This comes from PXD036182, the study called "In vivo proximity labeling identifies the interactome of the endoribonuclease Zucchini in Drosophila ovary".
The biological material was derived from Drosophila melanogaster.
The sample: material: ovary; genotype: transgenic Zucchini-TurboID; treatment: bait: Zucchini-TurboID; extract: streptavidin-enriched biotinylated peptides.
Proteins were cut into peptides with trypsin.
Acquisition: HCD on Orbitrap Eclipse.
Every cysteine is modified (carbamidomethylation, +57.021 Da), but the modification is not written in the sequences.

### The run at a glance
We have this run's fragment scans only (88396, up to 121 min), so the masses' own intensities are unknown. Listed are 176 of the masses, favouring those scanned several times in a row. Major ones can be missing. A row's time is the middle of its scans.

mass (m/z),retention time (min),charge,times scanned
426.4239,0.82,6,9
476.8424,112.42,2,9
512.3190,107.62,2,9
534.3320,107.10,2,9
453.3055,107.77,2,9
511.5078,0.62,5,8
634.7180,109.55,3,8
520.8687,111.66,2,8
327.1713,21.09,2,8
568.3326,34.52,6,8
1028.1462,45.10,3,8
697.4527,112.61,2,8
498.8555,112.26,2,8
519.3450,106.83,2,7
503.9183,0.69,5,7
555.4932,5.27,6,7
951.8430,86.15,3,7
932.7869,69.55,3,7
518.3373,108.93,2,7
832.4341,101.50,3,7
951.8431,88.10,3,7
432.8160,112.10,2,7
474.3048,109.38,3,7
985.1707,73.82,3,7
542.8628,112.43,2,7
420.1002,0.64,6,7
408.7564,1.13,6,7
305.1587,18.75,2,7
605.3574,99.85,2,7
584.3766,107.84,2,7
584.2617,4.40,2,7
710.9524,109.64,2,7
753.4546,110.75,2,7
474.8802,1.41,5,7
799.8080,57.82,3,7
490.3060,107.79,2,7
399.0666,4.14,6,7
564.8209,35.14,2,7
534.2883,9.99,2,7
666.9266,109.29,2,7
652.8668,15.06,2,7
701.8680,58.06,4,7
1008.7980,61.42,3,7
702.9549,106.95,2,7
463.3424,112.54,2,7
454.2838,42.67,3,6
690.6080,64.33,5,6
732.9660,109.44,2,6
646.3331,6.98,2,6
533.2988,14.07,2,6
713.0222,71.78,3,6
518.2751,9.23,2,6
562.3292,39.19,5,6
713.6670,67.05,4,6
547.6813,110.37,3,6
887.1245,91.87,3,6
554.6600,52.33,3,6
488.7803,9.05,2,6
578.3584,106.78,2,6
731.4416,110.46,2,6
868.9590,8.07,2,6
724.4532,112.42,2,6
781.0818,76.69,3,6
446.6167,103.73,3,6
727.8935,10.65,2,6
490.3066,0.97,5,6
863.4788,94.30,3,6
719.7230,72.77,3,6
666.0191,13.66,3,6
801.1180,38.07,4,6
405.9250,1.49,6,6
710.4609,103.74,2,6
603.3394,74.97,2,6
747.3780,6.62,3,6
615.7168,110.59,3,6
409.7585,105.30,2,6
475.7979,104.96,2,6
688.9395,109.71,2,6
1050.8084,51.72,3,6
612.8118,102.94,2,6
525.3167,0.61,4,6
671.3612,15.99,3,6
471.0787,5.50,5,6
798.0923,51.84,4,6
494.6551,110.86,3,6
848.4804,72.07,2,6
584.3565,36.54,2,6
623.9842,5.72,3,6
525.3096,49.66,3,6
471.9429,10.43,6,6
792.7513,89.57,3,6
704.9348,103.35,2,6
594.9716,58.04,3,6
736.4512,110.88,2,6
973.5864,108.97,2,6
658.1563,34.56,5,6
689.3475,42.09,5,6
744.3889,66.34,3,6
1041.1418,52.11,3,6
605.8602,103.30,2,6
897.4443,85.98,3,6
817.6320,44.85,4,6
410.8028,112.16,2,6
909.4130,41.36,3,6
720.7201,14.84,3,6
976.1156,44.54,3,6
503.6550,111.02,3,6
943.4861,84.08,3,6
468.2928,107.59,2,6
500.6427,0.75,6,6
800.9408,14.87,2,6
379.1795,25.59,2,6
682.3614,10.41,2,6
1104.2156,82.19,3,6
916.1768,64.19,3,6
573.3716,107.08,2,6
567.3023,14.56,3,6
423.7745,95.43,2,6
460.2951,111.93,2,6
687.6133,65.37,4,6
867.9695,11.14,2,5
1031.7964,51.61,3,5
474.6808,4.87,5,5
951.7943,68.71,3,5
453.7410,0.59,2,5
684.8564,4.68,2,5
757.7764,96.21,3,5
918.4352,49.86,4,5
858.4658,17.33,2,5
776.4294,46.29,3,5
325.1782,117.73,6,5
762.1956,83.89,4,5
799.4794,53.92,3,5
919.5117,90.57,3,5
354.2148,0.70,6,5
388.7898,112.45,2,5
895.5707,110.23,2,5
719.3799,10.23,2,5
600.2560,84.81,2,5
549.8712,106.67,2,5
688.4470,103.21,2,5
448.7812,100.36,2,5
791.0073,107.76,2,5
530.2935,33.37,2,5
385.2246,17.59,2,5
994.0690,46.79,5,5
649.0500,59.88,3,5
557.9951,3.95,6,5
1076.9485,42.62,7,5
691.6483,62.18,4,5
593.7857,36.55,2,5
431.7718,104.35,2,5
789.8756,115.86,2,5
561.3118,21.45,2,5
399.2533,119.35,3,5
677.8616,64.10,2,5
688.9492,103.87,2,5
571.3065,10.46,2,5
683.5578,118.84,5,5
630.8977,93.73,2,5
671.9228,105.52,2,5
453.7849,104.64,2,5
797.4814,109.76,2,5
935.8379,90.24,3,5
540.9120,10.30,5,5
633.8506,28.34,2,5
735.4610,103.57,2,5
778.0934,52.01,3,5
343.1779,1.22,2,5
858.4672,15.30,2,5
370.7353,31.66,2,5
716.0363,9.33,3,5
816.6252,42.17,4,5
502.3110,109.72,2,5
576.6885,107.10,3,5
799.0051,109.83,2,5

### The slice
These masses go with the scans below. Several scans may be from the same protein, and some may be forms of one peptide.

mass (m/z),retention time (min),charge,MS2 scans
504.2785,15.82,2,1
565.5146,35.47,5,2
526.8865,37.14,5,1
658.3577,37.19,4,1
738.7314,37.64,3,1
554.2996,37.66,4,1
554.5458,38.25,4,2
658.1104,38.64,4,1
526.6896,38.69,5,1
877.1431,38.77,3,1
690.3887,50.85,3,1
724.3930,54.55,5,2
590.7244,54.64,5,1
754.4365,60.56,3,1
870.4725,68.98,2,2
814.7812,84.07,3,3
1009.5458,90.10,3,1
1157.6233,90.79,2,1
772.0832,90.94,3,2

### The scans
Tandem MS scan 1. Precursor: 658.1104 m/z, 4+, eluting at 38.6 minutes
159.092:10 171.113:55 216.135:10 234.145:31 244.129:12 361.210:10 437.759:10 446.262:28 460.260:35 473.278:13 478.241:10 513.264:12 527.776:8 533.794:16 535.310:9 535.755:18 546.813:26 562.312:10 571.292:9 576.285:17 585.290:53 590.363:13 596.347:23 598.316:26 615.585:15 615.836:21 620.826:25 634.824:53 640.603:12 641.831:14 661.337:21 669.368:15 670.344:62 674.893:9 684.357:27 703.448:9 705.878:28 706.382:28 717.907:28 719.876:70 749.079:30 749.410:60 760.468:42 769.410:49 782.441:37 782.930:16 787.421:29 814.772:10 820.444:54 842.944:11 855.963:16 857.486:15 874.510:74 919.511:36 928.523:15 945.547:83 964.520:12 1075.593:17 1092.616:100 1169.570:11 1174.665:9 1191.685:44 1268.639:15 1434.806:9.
Proposed sequence: AVVDQRLHFESGVVFANGIRSISK [0.99]
From: RE21095p (GstE6, Q7JZM3)
Labelled peaks: 1092.616 (y10), 945.547 (y9), 874.510 (y8), 719.876 (b13 2+), 670.344 (b12 2+), 749.410 (y20 3+ isotope), 171.113 (b2), 820.444 (y22 3+), 769.410 (b14 2+), 1191.685 (y11), 760.468 (y7), 919.511 (b8), 460.260 (b8 2+), 234.145 (y2), 749.079 (y20 3+), 787.421 (y21 3+), 717.907 (y14 2+), 598.316 (b10 2+), 546.813 (y10 2+), 596.347 (y11 2+), 661.337 (b12-H2O 2+), 615.836 (y22 4+ isotope), 1075.593 (y10-NH3), 533.794 (b9 2+), 855.963 (y16 2+), 928.523 (y9-NH3), 615.585 (y22 4+), 857.486 (y8-NH3), 669.368 (b6), 641.831 (b11 2+), 590.363 (y5), 473.278 (y9 2+), 244.129 (SGV internal), 513.264 (b5), 842.944 (b15 2+), 437.759 (y8 2+), 216.135 (y2-H2O), 1174.665 (y11-NH3), 703.448 (y6), 1434.806 (y14), 535.310 (QRLH internal)

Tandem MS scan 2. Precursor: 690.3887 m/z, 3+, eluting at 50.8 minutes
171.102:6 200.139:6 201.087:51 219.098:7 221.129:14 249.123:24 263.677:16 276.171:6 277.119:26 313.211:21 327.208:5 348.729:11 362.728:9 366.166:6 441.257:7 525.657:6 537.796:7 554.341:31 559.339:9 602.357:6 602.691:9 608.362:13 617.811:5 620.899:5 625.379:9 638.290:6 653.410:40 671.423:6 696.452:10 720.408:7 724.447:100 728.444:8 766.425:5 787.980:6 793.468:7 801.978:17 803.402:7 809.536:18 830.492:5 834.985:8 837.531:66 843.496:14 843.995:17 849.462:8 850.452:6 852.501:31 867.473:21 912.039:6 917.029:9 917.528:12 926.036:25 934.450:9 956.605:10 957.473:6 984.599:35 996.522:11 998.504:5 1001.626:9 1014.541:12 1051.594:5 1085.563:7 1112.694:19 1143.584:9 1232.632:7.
Proposed sequence: GVRQLVAIFKKTNFTFEA [0.99]
From: RE21095p (GstE6, Q7JZM3)
Labelled peaks: 724.447 (b7), 837.531 (b8), 201.087 (y2-H2O), 653.410 (b6), 984.599 (b9), 852.501 (b15 2+), 554.341 (b5), 277.119 (FE internal), 926.036 (b16 2+), 249.123 (FT internal), 1112.694 (b10), 809.536 (a8), 801.978 (b14 2+), 843.995 (b15-NH3 2+), 843.496 (b15-H2O 2+), 221.129 (FT-CO internal), 917.528 (b16-NH3 2+), 956.605 (a9), 696.452 (a7), 917.029 (b16-H2O 2+), 362.728 (b7 2+), 728.444 (b13 2+), 219.098 (y2), 1232.632 (y10), 441.257 (b4), 793.468 (b14-NH3 2+), 1085.563 (y9), 366.166 (y3), 957.473 (y8), 276.171 (FK internal), 671.423 (b12 2+), 327.208 (b6 2+), 620.899 (b11 2+)

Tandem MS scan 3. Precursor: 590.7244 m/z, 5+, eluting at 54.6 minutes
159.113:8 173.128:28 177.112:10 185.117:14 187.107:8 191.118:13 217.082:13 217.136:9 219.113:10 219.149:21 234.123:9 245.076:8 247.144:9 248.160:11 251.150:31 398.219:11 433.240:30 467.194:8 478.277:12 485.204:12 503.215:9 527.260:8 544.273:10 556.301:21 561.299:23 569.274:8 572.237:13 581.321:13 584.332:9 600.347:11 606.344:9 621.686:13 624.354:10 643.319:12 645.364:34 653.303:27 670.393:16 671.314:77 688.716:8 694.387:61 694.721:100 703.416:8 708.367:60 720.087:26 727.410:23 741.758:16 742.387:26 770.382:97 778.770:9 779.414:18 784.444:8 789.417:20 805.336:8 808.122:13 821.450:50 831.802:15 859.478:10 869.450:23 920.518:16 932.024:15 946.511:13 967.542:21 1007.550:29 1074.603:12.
Proposed sequence: LHFESGVVFANGIRSISKSVLFQGQTK [0.99]
From: RE21095p (GstE6, Q7JZM3)
Labelled peaks: 694.721 (y19 3+ isotope), 770.382 (b7), 671.314 (b6), 694.387 (y19 3+), 708.367 (y6), 821.450 (y7), 645.364 (y18 3+), 251.150 (b2), 433.240 (y4), 1007.550 (y9), 653.303 (b6-H2O), 742.387 (a7), 561.299 (y5), 727.410 (y20 3+), 869.450 (b8), 967.542 (y18 2+), 219.149 (VF-CO internal), 920.518 (y8), 932.024 (y17 2+), 621.686 (y17 3+), 191.118 (FA-CO internal), 217.082 (ES internal), 643.319 (a6), 248.160 (y2), 398.219 (b3), 219.113 (FA internal), 247.144 (VF internal), 527.260 (b4), 187.107 (SV internal), 159.113 (SV-CO internal)

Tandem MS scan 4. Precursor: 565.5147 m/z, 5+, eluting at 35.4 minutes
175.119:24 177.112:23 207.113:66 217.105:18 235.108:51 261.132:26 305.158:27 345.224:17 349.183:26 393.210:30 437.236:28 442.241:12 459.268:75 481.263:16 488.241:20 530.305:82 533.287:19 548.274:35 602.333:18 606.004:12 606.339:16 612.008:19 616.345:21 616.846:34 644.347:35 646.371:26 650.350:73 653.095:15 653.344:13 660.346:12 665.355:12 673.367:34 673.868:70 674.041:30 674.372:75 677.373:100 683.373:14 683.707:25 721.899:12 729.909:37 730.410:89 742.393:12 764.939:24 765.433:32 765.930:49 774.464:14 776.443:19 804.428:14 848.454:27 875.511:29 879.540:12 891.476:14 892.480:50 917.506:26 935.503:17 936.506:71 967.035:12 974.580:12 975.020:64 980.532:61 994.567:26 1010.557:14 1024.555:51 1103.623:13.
Proposed sequence: DPLKRAVVDQRLHFESGVVFANGIR [0.90]
From: RE21095p (GstE6, Q7JZM3)
Labelled peaks: 677.373 (y6), 530.305 (y5), 459.268 (y4), 650.350 (b17 3+), 975.020 (b17 2+), 1024.555 (b18 2+), 875.511 (y8), 437.236 (b4-NH3), 994.567 (b9), 683.707 (b18 3+ isotope), 175.119 (y1), 764.939 (b13 2+), 776.443 (y7), 602.333 (b15 3+), 345.224 (y3), 683.373 (b18 3+), 879.540 (b8), 442.241 (y4-NH3), 660.346 (y6-NH3)
Probably mixed in: YALNGAEVTKIVMQR/3 at m/z 564.98, with 235.108 (b2), 533.287 (y4), 646.371 (y5), 774.464 (y6), 974.580 (y8), 1103.623 (y9)

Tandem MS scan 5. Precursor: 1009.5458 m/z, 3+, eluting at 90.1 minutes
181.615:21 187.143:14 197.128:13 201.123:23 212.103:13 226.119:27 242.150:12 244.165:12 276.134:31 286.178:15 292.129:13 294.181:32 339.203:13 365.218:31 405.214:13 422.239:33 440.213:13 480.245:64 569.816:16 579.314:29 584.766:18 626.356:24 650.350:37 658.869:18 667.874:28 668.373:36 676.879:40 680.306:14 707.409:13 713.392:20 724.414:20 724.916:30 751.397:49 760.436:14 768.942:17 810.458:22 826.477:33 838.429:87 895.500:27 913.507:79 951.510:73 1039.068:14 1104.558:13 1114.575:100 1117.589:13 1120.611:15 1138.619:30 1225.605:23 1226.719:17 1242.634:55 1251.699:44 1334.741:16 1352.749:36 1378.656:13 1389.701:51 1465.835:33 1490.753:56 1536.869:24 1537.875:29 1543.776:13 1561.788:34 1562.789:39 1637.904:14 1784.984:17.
Proposed sequence: EVQTVRISPQLTLATFQYLSTAVDAFK [0.99]
From: Unextended protein (uex, A0A0B7P9G0)
Labelled peaks: 1114.575 (y10), 838.429 (y8), 913.507 (b8), 951.510 (y9), 480.245 (y4), 1490.753 (y13), 1242.634 (y11), 1389.701 (y12), 751.397 (y7), 1251.699 (b11), 676.879 (b12 2+), 1562.789 (y14 isotope), 650.350 (y6), 1352.749 (b12), 668.373 (b12-H2O 2+ isotope), 1561.788 (y14), 1465.835 (b13), 826.477 (b7), 294.181 (y2), 276.134 (FQ internal), 365.218 (y3), 1138.619 (b10), 724.916 (b13-H2O 2+ isotope), 1537.875 (b14 isotope), 579.314 (y5), 667.874 (b12-H2O 2+), 226.119 (PQ internal), 895.500 (b8-H2O), 1536.869 (b14), 626.356 (b11 2+), 201.123 (a2), 1225.605 (y11-NH3), 810.458 (b15-H2O 2+), 724.414 (b13-H2O 2+), 713.392 (b6), 1784.984 (b16), 768.942 (b14 2+), 569.816 (b10 2+), 1334.741 (b12-H2O), 286.178 (TLA internal), 1120.611 (b10-H2O), 339.203 (PQL internal), 440.213 (b4-H2O), 1543.776 (y14-H2O), 292.129 (QY internal), 405.214 (QYL internal), 242.150 (QL internal)

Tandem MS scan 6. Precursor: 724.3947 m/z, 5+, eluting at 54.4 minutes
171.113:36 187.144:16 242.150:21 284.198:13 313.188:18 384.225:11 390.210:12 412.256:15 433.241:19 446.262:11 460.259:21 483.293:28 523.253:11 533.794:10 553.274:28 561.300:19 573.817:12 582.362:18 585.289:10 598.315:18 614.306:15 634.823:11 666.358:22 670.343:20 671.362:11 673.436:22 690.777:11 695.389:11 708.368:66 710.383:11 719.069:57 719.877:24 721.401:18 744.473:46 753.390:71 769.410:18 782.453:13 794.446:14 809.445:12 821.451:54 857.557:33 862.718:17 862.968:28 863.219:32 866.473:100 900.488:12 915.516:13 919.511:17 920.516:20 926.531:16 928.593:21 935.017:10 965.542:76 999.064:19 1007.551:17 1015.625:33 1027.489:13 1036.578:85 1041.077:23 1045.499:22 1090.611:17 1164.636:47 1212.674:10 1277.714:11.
Compared with scan 3, this peptide measures about 668.35 Da heavier. Shared peaks include that scan's y4, y5, y6, y7, y8 and y9. Shifted by that mass: scan 3's b2 to 919.511 (b8 here).
Proposed sequence: AVVDQRLHFESGVVFANGIRSISKSVLFQGQTK [0.90]
From: RE21095p (GstE6, Q7JZM3)
Labelled peaks: 708.368 (y6), 821.451 (y7), 171.113 (b2), 719.877 (b13 2+), 1041.077 (y19 2+), 460.259 (b8 2+), 920.516 (y8), 670.343 (b12 2+), 561.300 (y5), 433.241 (y4), 769.410 (b14 2+), 598.315 (b10 2+), 919.511 (b8), 1090.611 (y20 2+), 1007.551 (y9), 782.453 (b7), 900.488 (y25 3+), 533.794 (b9 2+)
Probably mixed in: ETLNKCIADLSALALRVKSA/3 at m/z 725.07, with 673.436 (y6), 744.473 (y7), 857.557 (y8), 928.593 (y9), 1015.625 (y10), 1045.499 (b9)

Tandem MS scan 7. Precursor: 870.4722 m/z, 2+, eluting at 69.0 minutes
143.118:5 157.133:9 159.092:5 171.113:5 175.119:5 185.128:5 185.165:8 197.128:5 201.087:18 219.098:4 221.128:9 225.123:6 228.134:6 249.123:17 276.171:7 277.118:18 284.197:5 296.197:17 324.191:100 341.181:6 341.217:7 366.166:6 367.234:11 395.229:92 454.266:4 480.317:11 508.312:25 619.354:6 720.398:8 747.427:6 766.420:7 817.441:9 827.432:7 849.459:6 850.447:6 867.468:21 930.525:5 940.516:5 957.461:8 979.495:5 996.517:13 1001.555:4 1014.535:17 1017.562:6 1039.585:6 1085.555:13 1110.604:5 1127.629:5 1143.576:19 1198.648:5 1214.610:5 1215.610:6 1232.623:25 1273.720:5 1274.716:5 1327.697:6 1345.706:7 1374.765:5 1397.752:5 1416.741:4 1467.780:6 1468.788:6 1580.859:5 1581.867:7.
Against scan 2, this peptide measures about 329.21 Da lighter. Shared peaks include that scan's y2, y3, y8, y9 and y10. Shifted by that mass: scan 2's b5 to 225.123 (b2 here), b6 to 324.191 (b3 here), b7 to 395.229 (b4 here), b8 to 508.312 (b5 here).
Proposed sequence: [Gln->pyro-Glu]-QLVAIFKKTNFTFEA [0.99]
From: RE21095p (GstE6, Q7JZM3)
Labelled peaks: 324.191 (b3), 395.229 (b4), 508.312 (b5), 1232.623 (y10), 277.118 (FE internal), 201.087 (y2-H2O), 296.197 (a3), 249.123 (FT internal), 1085.555 (y9), 480.317 (a5), 367.234 (a4), 221.128 (FT-CO internal), 817.441 (b14-NH3 2+), 157.133 (AI-CO internal), 957.461 (y8), 276.171 (FK internal), 1345.706 (y11), 1327.697 (y11-H2O), 225.123 (b2), 1215.610 (y10-NH3), 366.166 (y3), 1374.765 (b12), 1214.610 (y10-H2O), 185.128 (AI internal), 143.118 (VA-CO internal), 1274.716 (b11 isotope), 197.128 (a2), 284.197 (LVA internal), 171.113 (VA internal), 1273.720 (b11), 1416.741 (y12), 219.098 (y2)

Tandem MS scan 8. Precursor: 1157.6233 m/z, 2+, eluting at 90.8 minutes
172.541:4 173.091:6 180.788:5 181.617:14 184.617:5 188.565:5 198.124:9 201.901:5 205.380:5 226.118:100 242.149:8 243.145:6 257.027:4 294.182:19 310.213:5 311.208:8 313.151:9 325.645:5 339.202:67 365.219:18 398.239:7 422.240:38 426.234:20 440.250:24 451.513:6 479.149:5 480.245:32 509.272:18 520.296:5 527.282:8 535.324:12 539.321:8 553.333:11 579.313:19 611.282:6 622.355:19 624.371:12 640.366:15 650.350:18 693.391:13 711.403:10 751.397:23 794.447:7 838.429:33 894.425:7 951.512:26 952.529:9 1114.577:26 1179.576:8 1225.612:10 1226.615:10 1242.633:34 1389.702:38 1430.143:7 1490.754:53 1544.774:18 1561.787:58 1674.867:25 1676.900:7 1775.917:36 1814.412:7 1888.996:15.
Against scan 5, this peptide measures about 712.38 Da lighter. Recurring here: that scan's y7, y8, y9, y10, y11, y12, y13 and y14. Moved by the same mass: scan 5's b10 to 426.234 (b4 here), b11 to 539.321 (b5 here), b12 to 640.366 (b6 here).
Proposed sequence: ISPQLTLATFQYLSTAVDAFK [0.99]
From: Unextended protein (uex, A0A0B7P9G0)
Labelled peaks: 226.118 (PQ internal), 339.202 (PQL internal), 1561.787 (y14), 1490.754 (y13), 1389.702 (y12), 1775.917 (y16), 1242.633 (y11), 838.429 (y8), 480.245 (y4), 1114.577 (y10), 951.512 (y9), 1674.867 (y15), 440.250 (PQLT internal), 751.397 (y7), 426.234 (b4), 622.355 (b6-H2O), 294.182 (y2), 579.313 (y5), 1544.774 (y14-NH3), 650.350 (y6), 365.219 (y3), 1888.996 (y17), 640.366 (b6), 624.371 (PQLTLA internal), 553.333 (PQLTL internal), 1226.615 (y11-NH3 isotope), 1225.612 (y11-NH3), 198.124 (PQ-CO internal), 313.151 (SPQ internal), 539.321 (b5), 242.149 (QL internal), 398.239 (a4), 173.091 (AT internal)

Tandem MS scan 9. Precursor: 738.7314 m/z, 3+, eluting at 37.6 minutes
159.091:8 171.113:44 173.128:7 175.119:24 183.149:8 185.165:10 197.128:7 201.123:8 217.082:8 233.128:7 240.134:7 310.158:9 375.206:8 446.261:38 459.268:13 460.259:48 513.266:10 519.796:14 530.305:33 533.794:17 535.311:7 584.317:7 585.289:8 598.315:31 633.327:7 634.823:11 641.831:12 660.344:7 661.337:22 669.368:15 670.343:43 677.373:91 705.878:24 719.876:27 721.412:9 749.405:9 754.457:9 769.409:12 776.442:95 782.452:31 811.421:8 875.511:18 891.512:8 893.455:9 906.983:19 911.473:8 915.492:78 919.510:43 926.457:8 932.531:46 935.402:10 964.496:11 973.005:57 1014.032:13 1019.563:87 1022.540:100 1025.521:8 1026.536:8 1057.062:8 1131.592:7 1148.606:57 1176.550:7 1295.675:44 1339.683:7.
Compared with scan 1, the neutral mass is about 415.24 Da lighter. Shared peaks include that scan's b8, b8 2+, b9 2+, b10 2+, b11 2+, b12 2+, b13 2+ and b14 2+. Shifted by that mass: that scan's y5 to 175.119 (y1 here), y8 to 459.268 (y4 here), y9 to 530.305 (y5 here), y10 to 677.373 (y6 here), y11 to 776.442 (y7 here).
Proposed sequence: AVVDQRLHFESGVVFANGIR [0.99]
From: RE21095p (GstE6, Q7JZM3)
Labelled peaks: 1022.540 (y18 2+), 776.442 (y7), 677.373 (y6), 1019.563 (y10), 915.492 (y16 2+), 973.005 (y17 2+), 1148.606 (y11), 460.259 (b8 2+), 932.531 (y9), 1295.675 (y12), 171.113 (b2), 919.510 (b8), 670.343 (b12 2+), 530.305 (y5), 598.315 (b10 2+), 782.452 (b7), 719.876 (b13 2+), 175.119 (y1), 661.337 (b12-H2O 2+), 906.983 (y16-NH3 2+), 875.511 (y8), 533.794 (b9 2+), 669.368 (b6), 459.268 (y4), 1014.032 (y18-NH3 2+), 769.409 (b14 2+), 641.831 (b11 2+), 964.496 (y17-NH3 2+), 513.266 (b5), 754.457 (a7), 217.082 (ES internal), 891.512 (a8), 660.344 (y6-NH3), 535.311 (QRLH internal), 1339.683 (b12)

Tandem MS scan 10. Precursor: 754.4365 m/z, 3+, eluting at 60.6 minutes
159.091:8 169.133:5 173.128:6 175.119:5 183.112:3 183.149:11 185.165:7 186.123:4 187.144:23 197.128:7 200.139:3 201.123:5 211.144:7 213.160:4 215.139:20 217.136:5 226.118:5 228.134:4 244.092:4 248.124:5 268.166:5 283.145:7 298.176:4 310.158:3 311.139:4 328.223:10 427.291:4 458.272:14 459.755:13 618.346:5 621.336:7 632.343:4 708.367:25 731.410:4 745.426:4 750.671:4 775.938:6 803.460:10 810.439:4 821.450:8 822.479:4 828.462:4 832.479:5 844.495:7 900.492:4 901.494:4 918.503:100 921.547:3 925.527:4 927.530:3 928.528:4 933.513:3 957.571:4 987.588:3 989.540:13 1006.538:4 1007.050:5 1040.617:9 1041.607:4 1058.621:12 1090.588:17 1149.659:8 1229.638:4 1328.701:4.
Proposed sequence: TILVTKTVMAITAPLSYPVSR [0.99]
From: Unextended protein (uex, A0A0B7P9G0)
Labelled peaks: 918.503 (y8), 708.367 (y6), 187.144 (a2), 215.139 (b2), 1090.588 (y10), 458.272 (y4), 989.540 (y9), 459.755 (y8 2+), 1058.621 (b10), 183.149 (PL-CO internal), 328.223 (b3), 1040.617 (b10-H2O), 821.450 (y7), 621.336 (y5), 211.144 (PL internal), 185.165 (LV-CO internal), 197.128 (b2-H2O), 173.128 (VT-CO internal), 201.123 (VT internal), 175.119 (y1), 901.494 (y8-H2O isotope), 427.291 (b4), 298.176 (PLS internal), 900.492 (y8-H2O), 1041.607 (b10-NH3), 213.160 (LV internal), 987.588 (b9), 183.112 (VT-H2O internal)

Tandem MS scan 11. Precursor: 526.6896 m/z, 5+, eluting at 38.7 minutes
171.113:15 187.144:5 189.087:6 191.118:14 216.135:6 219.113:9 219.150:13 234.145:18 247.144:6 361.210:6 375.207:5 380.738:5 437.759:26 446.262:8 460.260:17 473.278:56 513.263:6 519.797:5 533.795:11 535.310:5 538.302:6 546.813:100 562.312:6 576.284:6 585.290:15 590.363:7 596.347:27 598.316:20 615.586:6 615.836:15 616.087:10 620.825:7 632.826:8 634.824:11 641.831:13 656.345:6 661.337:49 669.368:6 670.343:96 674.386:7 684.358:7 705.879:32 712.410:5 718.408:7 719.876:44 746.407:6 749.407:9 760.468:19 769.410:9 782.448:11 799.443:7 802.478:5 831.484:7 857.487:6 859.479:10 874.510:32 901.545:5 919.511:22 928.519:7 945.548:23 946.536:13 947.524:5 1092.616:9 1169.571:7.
Same neutral mass as scan 1, in a different charge state and at about the same time. Recurring here: that scan's y7, y8, y8 2+, y9, y9 2+, y10, y10 2+ and y11 2+.
Proposed sequence: AVVDQRLHFESGVVFANGIRSISK [0.99]
From: RE21095p (GstE6, Q7JZM3)
Labelled peaks: 546.813 (y10 2+), 670.343 (b12 2+), 473.278 (y9 2+), 661.337 (b12-H2O 2+), 719.876 (b13 2+), 874.510 (y8), 596.347 (y11 2+), 437.759 (y8 2+), 945.548 (y9), 919.511 (b8), 598.316 (b10 2+), 760.468 (y7), 234.145 (y2), 460.260 (b8 2+), 171.113 (b2), 191.118 (FA-CO internal), 641.831 (b11 2+), 219.150 (VF-CO internal), 533.795 (b9 2+), 782.448 (b7), 1092.616 (y10), 769.410 (b14 2+), 219.113 (FA internal), 632.826 (b11-H2O 2+), 674.386 (y13 2+), 590.363 (y5), 928.519 (y9-NH3), 857.487 (y8-NH3), 513.263 (b5), 538.302 (y10-NH3 2+), 247.144 (VF internal), 216.135 (y2-H2O), 669.368 (b6), 535.310 (QRLH internal), 380.738 (y7 2+)

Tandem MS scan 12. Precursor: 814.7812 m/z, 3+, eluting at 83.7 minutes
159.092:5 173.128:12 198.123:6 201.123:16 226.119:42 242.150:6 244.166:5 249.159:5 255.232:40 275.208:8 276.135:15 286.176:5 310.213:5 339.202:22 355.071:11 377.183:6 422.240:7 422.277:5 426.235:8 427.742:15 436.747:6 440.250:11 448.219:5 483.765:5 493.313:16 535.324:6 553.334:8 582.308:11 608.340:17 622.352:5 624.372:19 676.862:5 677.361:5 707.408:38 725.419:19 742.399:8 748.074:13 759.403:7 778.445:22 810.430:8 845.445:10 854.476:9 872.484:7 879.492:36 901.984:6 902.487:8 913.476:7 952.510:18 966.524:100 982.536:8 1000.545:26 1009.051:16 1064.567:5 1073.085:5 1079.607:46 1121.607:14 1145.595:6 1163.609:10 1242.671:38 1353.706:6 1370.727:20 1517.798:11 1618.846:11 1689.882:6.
Relative to scan 8, the neutral mass is about 128.09 Da heavier. Shared peaks include that scan's b4. Shifted by that mass: scan 8's y2 to 422.277 (y3 here), y3 to 493.313 (y4 here), y4 to 608.340 (y5 here), y5 to 707.408 (y6 here), y6 to 778.445 (y7 here).
Proposed sequence: ISPQLTLATFQYLSTAVDAFKK [0.99]
From: Unextended protein (uex, A0A0B7P9G0)
Labelled peaks: 966.524 (y9), 1079.607 (y10), 226.119 (PQ internal), 1242.671 (y11), 707.408 (y6), 879.492 (y8), 1000.545 (y18-NH3 2+), 339.202 (PQL internal), 778.445 (y7), 1370.727 (y12), 624.372 (PQLTLA internal), 952.510 (y17 2+), 608.340 (y5), 493.313 (y4), 201.123 (b2), 1009.051 (y18 2+), 276.135 (FQ internal), 1121.607 (y20 2+), 748.074 (y20 3+), 173.128 (a2), 1517.798 (y13), 440.250 (y8 2+), 1618.846 (y14), 845.445 (y15 2+), 902.487 (y16 2+ isotope), 426.235 (b4), 553.334 (PQLTL internal), 275.208 (y2), 759.403 (y13 2+), 198.123 (PQ-CO internal), 377.183 (TFQ internal), 901.984 (y16 2+), 1689.882 (y15), 1353.706 (y12-NH3), 242.150 (QL internal), 622.352 (b6-H2O), 422.277 (y3), 677.361 (y12-NH3 2+), 676.862 (y12-H2O 2+), 483.765 (y9 2+), 1073.085 (y19 2+), 1064.567 (y19-NH3 2+), 448.219 (ATFQ internal), 286.176 (TLA internal)

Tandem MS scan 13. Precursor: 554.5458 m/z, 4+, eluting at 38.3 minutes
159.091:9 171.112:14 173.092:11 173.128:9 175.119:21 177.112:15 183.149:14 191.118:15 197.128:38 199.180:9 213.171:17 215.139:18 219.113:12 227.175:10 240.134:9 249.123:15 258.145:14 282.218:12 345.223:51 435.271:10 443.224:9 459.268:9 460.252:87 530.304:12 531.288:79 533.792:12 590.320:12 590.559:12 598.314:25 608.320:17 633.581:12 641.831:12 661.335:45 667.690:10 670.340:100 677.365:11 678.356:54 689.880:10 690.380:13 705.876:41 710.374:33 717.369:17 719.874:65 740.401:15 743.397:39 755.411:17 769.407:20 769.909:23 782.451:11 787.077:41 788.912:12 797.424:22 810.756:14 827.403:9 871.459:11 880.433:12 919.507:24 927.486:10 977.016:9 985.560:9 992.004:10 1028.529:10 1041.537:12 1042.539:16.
Relative to scan 9, this peptide measures about 0.98 Da heavier. Recurring here: scan 9's b8, b9 2+, b10 2+, b11 2+, b12 2+, b13 2+, b14 2+ and y1. Shifted by that mass: that scan's y4 to 460.252, y5 to 531.288, y6 to 678.356.
Proposed sequence: AVVDQRLHFESGVVFAN[Deamidated]GIR [0.98]
From: RE21095p (GstE6, Q7JZM3)
Labelled peaks: 670.340 (b12 2+), 460.252 (y4), 531.288 (y5), 719.874 (b13 2+), 678.356 (y6), 345.223 (y3), 661.335 (y6-NH3), 598.314 (b10 2+), 919.507 (b8), 769.909 (b14 2+ isotope), 175.119 (y1), 769.407 (b14 2+), 191.118 (FA-CO internal), 171.112 (b2), 533.792 (b9 2+), 641.831 (b11 2+), 219.113 (FA internal), 782.451 (b7), 443.224 (y4-NH3)

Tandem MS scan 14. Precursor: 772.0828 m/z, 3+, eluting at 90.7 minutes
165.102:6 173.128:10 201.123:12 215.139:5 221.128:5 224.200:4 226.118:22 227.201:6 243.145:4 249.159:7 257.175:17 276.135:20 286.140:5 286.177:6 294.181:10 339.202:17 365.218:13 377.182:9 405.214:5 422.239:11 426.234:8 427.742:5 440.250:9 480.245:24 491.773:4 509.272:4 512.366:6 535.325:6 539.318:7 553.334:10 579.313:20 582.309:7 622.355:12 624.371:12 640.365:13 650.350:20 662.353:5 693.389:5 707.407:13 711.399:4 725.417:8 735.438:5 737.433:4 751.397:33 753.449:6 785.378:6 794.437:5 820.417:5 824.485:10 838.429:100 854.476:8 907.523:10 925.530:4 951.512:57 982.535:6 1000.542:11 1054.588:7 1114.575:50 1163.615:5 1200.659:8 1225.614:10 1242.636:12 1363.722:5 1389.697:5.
Same neutral mass as scan 8, at another charge and at about the same time. Recurring here: that scan's y5, y6, y7, y8, y9, y10, y11 and y12.
Proposed sequence: ISPQLTLATFQYLSTAVDAFK [0.99]
From: Unextended protein (uex, A0A0B7P9G0)
Labelled peaks: 838.429 (y8), 951.512 (y9), 1114.575 (y10), 751.397 (y7), 480.245 (y4), 226.118 (PQ internal), 276.135 (FQ internal), 579.313 (y5), 650.350 (y6), 339.202 (PQL internal), 365.218 (y3), 640.365 (b6), 201.123 (b2), 1242.636 (y11), 624.371 (PQLTLA internal), 622.355 (b6-H2O), 294.181 (y2), 907.523 (b9-H2O), 1225.614 (y11-NH3), 824.485 (b8), 553.334 (PQLTL internal), 173.128 (a2), 377.182 (TFQ internal), 440.250 (PQLT internal), 426.234 (b4), 1200.659 (b11), 1054.588 (b10-H2O), 539.318 (b5), 753.449 (b7), 286.177 (TLA internal), 1363.722 (b12), 820.417 (y8-H2O), 405.214 (QYL internal), 286.140 (AVD internal), 215.139 (LT internal), 735.438 (b7-H2O), 1389.697 (y12), 925.530 (b9)

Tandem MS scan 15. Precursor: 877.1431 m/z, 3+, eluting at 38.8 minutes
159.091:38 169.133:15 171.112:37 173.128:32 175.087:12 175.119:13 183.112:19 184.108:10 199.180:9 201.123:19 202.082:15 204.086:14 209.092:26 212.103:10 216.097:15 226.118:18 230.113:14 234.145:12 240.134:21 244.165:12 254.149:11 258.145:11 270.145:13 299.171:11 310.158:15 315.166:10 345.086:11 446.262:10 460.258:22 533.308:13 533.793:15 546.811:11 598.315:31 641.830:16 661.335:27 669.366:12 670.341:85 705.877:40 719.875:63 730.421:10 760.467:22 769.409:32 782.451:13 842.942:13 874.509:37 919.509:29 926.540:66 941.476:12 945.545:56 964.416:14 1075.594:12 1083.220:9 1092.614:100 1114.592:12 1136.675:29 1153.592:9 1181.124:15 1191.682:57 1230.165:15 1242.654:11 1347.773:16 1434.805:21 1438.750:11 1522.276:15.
Same neutral mass as scan 11, in a different charge state and at about the same time. Recurring here: that scan's b13 2+, b14 2+, y2, y7, y8, y9, y10 and y10 2+.
Proposed sequence: AVVDQRLHFESGVVFANGIRSISK [0.99]
From: RE21095p (GstE6, Q7JZM3)
Labelled peaks: 1092.614 (y10), 670.341 (b12 2+), 719.875 (b13 2+), 1191.682 (y11), 945.545 (y9), 171.112 (b2), 874.509 (y8), 173.128 (SI-CO internal), 769.409 (b14 2+), 598.315 (b10 2+), 919.509 (b8), 661.335 (b12-H2O 2+), 460.258 (b8 2+), 760.467 (y7), 1434.805 (y14), 201.123 (SI internal), 183.112 (SI-H2O internal), 641.830 (b11 2+), 1347.773 (y13), 533.793 (b9 2+), 1230.165 (y22 2+), 782.451 (b7), 842.942 (b15 2+), 234.145 (y2), 669.366 (b6), 1114.592 (y20-NH3 2+), 1075.594 (y10-NH3), 1438.750 (b13), 546.811 (y10 2+)

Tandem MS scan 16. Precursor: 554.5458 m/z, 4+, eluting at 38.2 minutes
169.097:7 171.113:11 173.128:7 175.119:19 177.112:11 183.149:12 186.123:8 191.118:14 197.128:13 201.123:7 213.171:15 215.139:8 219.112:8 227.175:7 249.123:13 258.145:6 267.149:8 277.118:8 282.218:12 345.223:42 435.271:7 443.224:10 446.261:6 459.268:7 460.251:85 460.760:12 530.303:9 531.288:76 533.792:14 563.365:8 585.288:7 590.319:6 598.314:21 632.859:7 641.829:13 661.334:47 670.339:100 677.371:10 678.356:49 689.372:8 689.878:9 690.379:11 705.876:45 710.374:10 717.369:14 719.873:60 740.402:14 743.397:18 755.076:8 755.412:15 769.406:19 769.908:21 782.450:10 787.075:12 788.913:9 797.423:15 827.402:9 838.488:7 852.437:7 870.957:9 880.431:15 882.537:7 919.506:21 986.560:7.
Same precursor as scan 13 and at about the same time. The peaks in common include that scan's b12 2+, b13 2+, b14 2+, y1, y3, y4, y5 and y6.
Proposed sequence: AVVDQRLHFESGVVFAN[Deamidated]GIR [0.98]
From: RE21095p (GstE6, Q7JZM3)
Labelled peaks: 670.339 (b12 2+), 460.251 (y4), 531.288 (y5), 719.873 (b13 2+), 678.356 (y6), 661.334 (y6-NH3), 345.223 (y3), 919.506 (b8), 598.314 (b10 2+), 769.908 (b14 2+ isotope), 175.119 (y1), 769.406 (b14 2+), 533.792 (b9 2+), 191.118 (FA-CO internal), 249.123 (FE-CO internal), 641.829 (b11 2+), 171.113 (b2), 443.224 (y4-NH3), 782.450 (b7), 277.118 (FE internal), 219.112 (FA internal)

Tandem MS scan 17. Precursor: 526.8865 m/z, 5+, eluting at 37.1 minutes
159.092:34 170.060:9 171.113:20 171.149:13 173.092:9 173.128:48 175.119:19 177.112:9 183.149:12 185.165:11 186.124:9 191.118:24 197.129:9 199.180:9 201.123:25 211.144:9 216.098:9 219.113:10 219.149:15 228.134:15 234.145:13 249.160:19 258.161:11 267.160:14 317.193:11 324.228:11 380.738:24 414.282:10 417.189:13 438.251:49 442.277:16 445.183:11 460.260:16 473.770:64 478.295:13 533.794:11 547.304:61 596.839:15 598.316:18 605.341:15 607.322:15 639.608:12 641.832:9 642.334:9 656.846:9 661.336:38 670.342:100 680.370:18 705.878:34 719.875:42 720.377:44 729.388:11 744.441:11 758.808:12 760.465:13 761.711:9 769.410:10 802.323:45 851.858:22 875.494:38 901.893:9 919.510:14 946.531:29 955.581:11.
Relative to scan 1, the neutral mass is about 0.98 Da heavier. Recurring here: that scan's b9 2+, b10 2+, b11 2+, b12 2+, b13 2+, b14 2+, y2 and y7. Shifted by that mass, divided by the ion's charge: that scan's y8 to 875.494, y8 2+ to 438.251, y9 to 946.531, y9 2+ to 473.770, y10 2+ to 547.304.
Proposed sequence: AVVDQRLHFESGVVFAN[Deamidated]GIRSISK [0.99]
From: RE21095p (GstE6, Q7JZM3)
Labelled peaks: 670.342 (b12 2+), 473.770 (y9 2+), 547.304 (y10 2+), 438.251 (y8 2+), 173.128 (SI-CO internal), 720.377 (b13 2+ isotope), 719.875 (b13 2+), 661.336 (b12-H2O 2+), 875.494 (y8), 946.531 (y9), 201.123 (SI internal), 380.738 (y7 2+), 191.118 (FA-CO internal), 171.113 (b2), 598.316 (b10 2+), 460.260 (b8 2+), 596.839 (y11 2+), 919.510 (b8), 234.145 (y2), 760.465 (y7), 533.794 (b9 2+), 219.113 (FA internal), 769.410 (b14 2+), 642.334 (b11 2+ isotope), 641.832 (b11 2+)

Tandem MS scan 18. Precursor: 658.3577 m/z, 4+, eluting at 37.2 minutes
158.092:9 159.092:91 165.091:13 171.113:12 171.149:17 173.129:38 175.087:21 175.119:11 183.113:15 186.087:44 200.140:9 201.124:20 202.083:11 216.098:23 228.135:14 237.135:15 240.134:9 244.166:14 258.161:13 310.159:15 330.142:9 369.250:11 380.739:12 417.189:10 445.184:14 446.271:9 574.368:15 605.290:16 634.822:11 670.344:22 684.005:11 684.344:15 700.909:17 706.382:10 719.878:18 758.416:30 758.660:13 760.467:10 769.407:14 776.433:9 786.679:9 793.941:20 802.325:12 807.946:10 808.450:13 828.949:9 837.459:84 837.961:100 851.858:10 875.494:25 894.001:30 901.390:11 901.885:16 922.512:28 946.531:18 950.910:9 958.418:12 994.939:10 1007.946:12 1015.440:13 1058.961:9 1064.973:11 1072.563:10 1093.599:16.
Same neutral mass as scan 17, at another charge and at about the same time. Recurring here: scan 17's b2, b12 2+, b13 2+, b14 2+, y7, y7 2+, y8 and y9.
Proposed sequence: AVVDQRLHFESGVVFAN[Deamidated]GIRSISK [0.85] or something else [0.15]
From: RE21095p (GstE6, Q7JZM3)
Labelled peaks: 875.494 (y8), 670.344 (b12 2+), 946.531 (y9), 719.878 (b13 2+), 1093.599 (y10), 769.407 (b14 2+), 380.739 (y7 2+), 171.113 (b2), 760.467 (y7)

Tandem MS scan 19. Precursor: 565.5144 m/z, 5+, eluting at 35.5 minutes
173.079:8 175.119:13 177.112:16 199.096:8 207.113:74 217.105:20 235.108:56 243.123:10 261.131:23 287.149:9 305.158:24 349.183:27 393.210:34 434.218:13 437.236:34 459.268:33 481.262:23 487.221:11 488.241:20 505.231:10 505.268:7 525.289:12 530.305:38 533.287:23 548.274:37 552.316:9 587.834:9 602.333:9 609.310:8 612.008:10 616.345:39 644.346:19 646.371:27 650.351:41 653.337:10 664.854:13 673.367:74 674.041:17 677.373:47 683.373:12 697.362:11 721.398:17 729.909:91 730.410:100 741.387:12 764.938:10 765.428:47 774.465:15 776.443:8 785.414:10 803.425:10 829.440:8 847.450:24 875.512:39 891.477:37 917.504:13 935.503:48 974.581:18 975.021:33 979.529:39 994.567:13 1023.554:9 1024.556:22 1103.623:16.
Same precursor as scan 4 and at about the same time. Recurring here: that scan's b18 2+, b18 3+, y1, y4, y5, y6, y7 and y8.
Proposed sequence: DPLKRAVVDQRLHFESGVVFANGIR [0.90]
From: RE21095p (GstE6, Q7JZM3)
Labelled peaks: 677.373 (y6), 650.351 (b17 3+), 875.512 (y8), 530.305 (y5), 437.236 (b4-NH3), 975.021 (b17 2+), 459.268 (y4), 1024.556 (b18 2+), 994.567 (b9), 175.119 (y1), 683.373 (b18 3+), 764.938 (b13 2+), 602.333 (b15 3+), 776.443 (y7)
Probably mixed in: YALNGAEVTKIVMQR/3 at m/z 564.98, with 235.108 (b2), 434.218 (y3), 533.287 (y4), 646.371 (y5), 774.465 (y6), 974.581 (y8), 1103.623 (y9)

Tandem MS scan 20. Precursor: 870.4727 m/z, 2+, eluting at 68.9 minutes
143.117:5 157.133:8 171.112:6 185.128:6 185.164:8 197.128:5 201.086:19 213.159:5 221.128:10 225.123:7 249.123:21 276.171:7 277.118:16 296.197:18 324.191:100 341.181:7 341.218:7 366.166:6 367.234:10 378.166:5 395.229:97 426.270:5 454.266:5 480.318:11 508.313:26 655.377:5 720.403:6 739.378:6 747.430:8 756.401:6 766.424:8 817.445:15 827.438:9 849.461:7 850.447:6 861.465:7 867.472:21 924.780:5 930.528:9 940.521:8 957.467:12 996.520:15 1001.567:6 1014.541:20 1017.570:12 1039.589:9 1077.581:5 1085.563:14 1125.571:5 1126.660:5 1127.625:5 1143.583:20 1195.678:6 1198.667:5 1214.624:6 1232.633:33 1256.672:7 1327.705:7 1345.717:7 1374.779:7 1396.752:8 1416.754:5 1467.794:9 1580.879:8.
Same precursor as scan 7 and at about the same time. The peaks in common include scan 7's b5, b12, y3, y8, y9, y10, y11 and y12.
Proposed sequence: [Gln->pyro-Glu]-QLVAIFKKTNFTFEA [0.99]
From: RE21095p (GstE6, Q7JZM3)
Labelled peaks: 324.191 (b3), 395.229 (b4), 1232.633 (y10), 508.313 (b5), 249.123 (FT internal), 201.086 (y2-H2O), 296.197 (a3), 277.118 (FE internal), 1085.563 (y9), 957.467 (y8), 480.318 (a5), 221.128 (FT-CO internal), 367.234 (a4), 157.133 (AI-CO internal), 185.164 (LV-CO internal), 276.171 (FK internal), 225.123 (b2), 1327.705 (y11-H2O), 1374.779 (b12), 1345.717 (y11), 861.465 (p-H2O 2+), 185.128 (AI internal), 171.112 (VA internal), 1214.624 (y10-H2O), 366.166 (y3), 213.159 (LV internal), 197.128 (a2), 143.117 (VA-CO internal), 1416.754 (y12), 655.377 (b6), 378.166 (TFE internal), 1126.660 (b10)

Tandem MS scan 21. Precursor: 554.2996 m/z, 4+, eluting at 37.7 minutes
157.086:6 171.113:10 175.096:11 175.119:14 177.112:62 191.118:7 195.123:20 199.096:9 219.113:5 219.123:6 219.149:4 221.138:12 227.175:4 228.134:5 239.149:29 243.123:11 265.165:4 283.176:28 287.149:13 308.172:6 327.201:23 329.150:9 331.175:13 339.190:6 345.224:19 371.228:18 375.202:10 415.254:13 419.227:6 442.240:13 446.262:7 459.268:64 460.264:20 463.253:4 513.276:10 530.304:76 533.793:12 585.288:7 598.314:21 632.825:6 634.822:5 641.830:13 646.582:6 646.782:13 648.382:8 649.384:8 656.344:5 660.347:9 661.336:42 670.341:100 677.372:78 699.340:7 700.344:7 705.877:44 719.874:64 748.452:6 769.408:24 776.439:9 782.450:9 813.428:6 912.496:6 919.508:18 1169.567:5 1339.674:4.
The same neutral mass as scan 9, in a different charge state and at about the same time. Shared peaks include that scan's b12 2+, b13 2+, b14 2+, y1, y4, y5, y6 and y7.
Proposed sequence: AVVDQRLHFESGVVFANGIR [0.99]
From: RE21095p (GstE6, Q7JZM3)
Labelled peaks: 670.341 (b12 2+), 677.372 (y6), 530.304 (y5), 459.268 (y4), 719.874 (b13 2+), 661.336 (b12-H2O 2+), 769.408 (b14 2+), 598.314 (b10 2+), 460.264 (b8 2+), 345.224 (y3), 919.508 (b8), 175.119 (y1), 442.240 (y4-NH3), 641.830 (b11 2+), 533.793 (b9 2+), 171.113 (b2), 513.276 (DQRL internal), 660.347 (y6-NH3), 782.450 (b7), 776.439 (y7), 191.118 (FA-CO internal), 632.825 (b11-H2O 2+), 339.190 (y6 2+), 219.113 (FA internal), 1339.674 (b12)

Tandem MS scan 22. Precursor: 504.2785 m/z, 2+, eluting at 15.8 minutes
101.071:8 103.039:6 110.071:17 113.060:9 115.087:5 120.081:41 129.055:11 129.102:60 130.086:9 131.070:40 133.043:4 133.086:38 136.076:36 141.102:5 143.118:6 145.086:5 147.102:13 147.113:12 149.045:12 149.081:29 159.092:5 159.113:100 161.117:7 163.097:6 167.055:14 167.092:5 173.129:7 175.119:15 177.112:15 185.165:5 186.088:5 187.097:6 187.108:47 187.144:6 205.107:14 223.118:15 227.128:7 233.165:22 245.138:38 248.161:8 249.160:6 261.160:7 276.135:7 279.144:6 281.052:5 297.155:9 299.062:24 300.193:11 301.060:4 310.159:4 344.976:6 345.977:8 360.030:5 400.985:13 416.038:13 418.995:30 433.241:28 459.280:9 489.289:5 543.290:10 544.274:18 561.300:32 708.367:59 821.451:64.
Compared with scan 3, this peptide measures about 1942.04 Da lighter. Shared peaks include that scan's y2, y4, y5, y6 and y7.
Proposed sequence: SVLFQGQTK [0.99]
From: RE21095p (GstE6, Q7JZM3)
Labelled peaks: 159.113 (a2), 821.451 (y7), 129.102 (y1-H2O), 708.367 (y6), 187.108 (b2), 120.081 (immonium F), 561.300 (y5), 433.241 (y4), 233.165 (LF-CO internal), 544.274 (y5-NH3), 147.113 (y1), 300.193 (b3), 543.290 (y5-H2O), 130.086 (y1-NH3), 101.071 (immonium Q), 248.161 (y2), 276.135 (FQ internal), 261.160 (LF internal), 186.088 (QG internal)

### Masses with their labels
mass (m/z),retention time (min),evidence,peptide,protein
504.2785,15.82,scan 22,SVLFQGQTK,GstE6
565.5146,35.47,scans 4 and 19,DPLKRAVVDQRLHFESGVVFANGIR,GstE6
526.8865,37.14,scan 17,AVVDQRLHFESGVVFAN[Deamidated]GIRSISK,GstE6
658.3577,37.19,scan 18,AVVDQRLHFESGVVFAN[Deamidated]GIRSISK,GstE6
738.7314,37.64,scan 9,AVVDQRLHFESGVVFANGIR,GstE6
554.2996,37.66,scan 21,AVVDQRLHFESGVVFANGIR,GstE6
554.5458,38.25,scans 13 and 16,AVVDQRLHFESGVVFAN[Deamidated]GIR,GstE6
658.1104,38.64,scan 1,AVVDQRLHFESGVVFANGIRSISK,GstE6
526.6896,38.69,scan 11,AVVDQRLHFESGVVFANGIRSISK,GstE6
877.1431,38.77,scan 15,AVVDQRLHFESGVVFANGIRSISK,GstE6
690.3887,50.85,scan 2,GVRQLVAIFKKTNFTFEA,GstE6
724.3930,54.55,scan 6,AVVDQRLHFESGVVFANGIRSISKSVLFQGQTK,GstE6
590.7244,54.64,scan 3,LHFESGVVFANGIRSISKSVLFQGQTK,GstE6
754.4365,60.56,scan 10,TILVTKTVMAITAPLSYPVSR,uex
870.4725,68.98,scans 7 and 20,[Gln->pyro-Glu]-QLVAIFKKTNFTFEA,GstE6
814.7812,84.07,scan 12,ISPQLTLATFQYLSTAVDAFKK,uex
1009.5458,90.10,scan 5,EVQTVRISPQLTLATFQYLSTAVDAFK,uex
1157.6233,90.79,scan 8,ISPQLTLATFQYLSTAVDAFK,uex
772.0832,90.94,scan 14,ISPQLTLATFQYLSTAVDAFK,uex

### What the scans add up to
- Scans 1, 2, 3, 4, 6, 7, 9, 11, 13, 15, 16, 17, 18, 19, 20, 21 and 22: 8 peptides of RE21095p (GstE6, Q7JZM3). These scans cover residues 98-135 and 214-231 of its 231 residues.
- Scans 5, 8, 10, 12 and 14: 4 peptides of Unextended protein (uex, A0A0B7P9G0). These scans cover residues 305-325 and 544-571 of its 834 residues.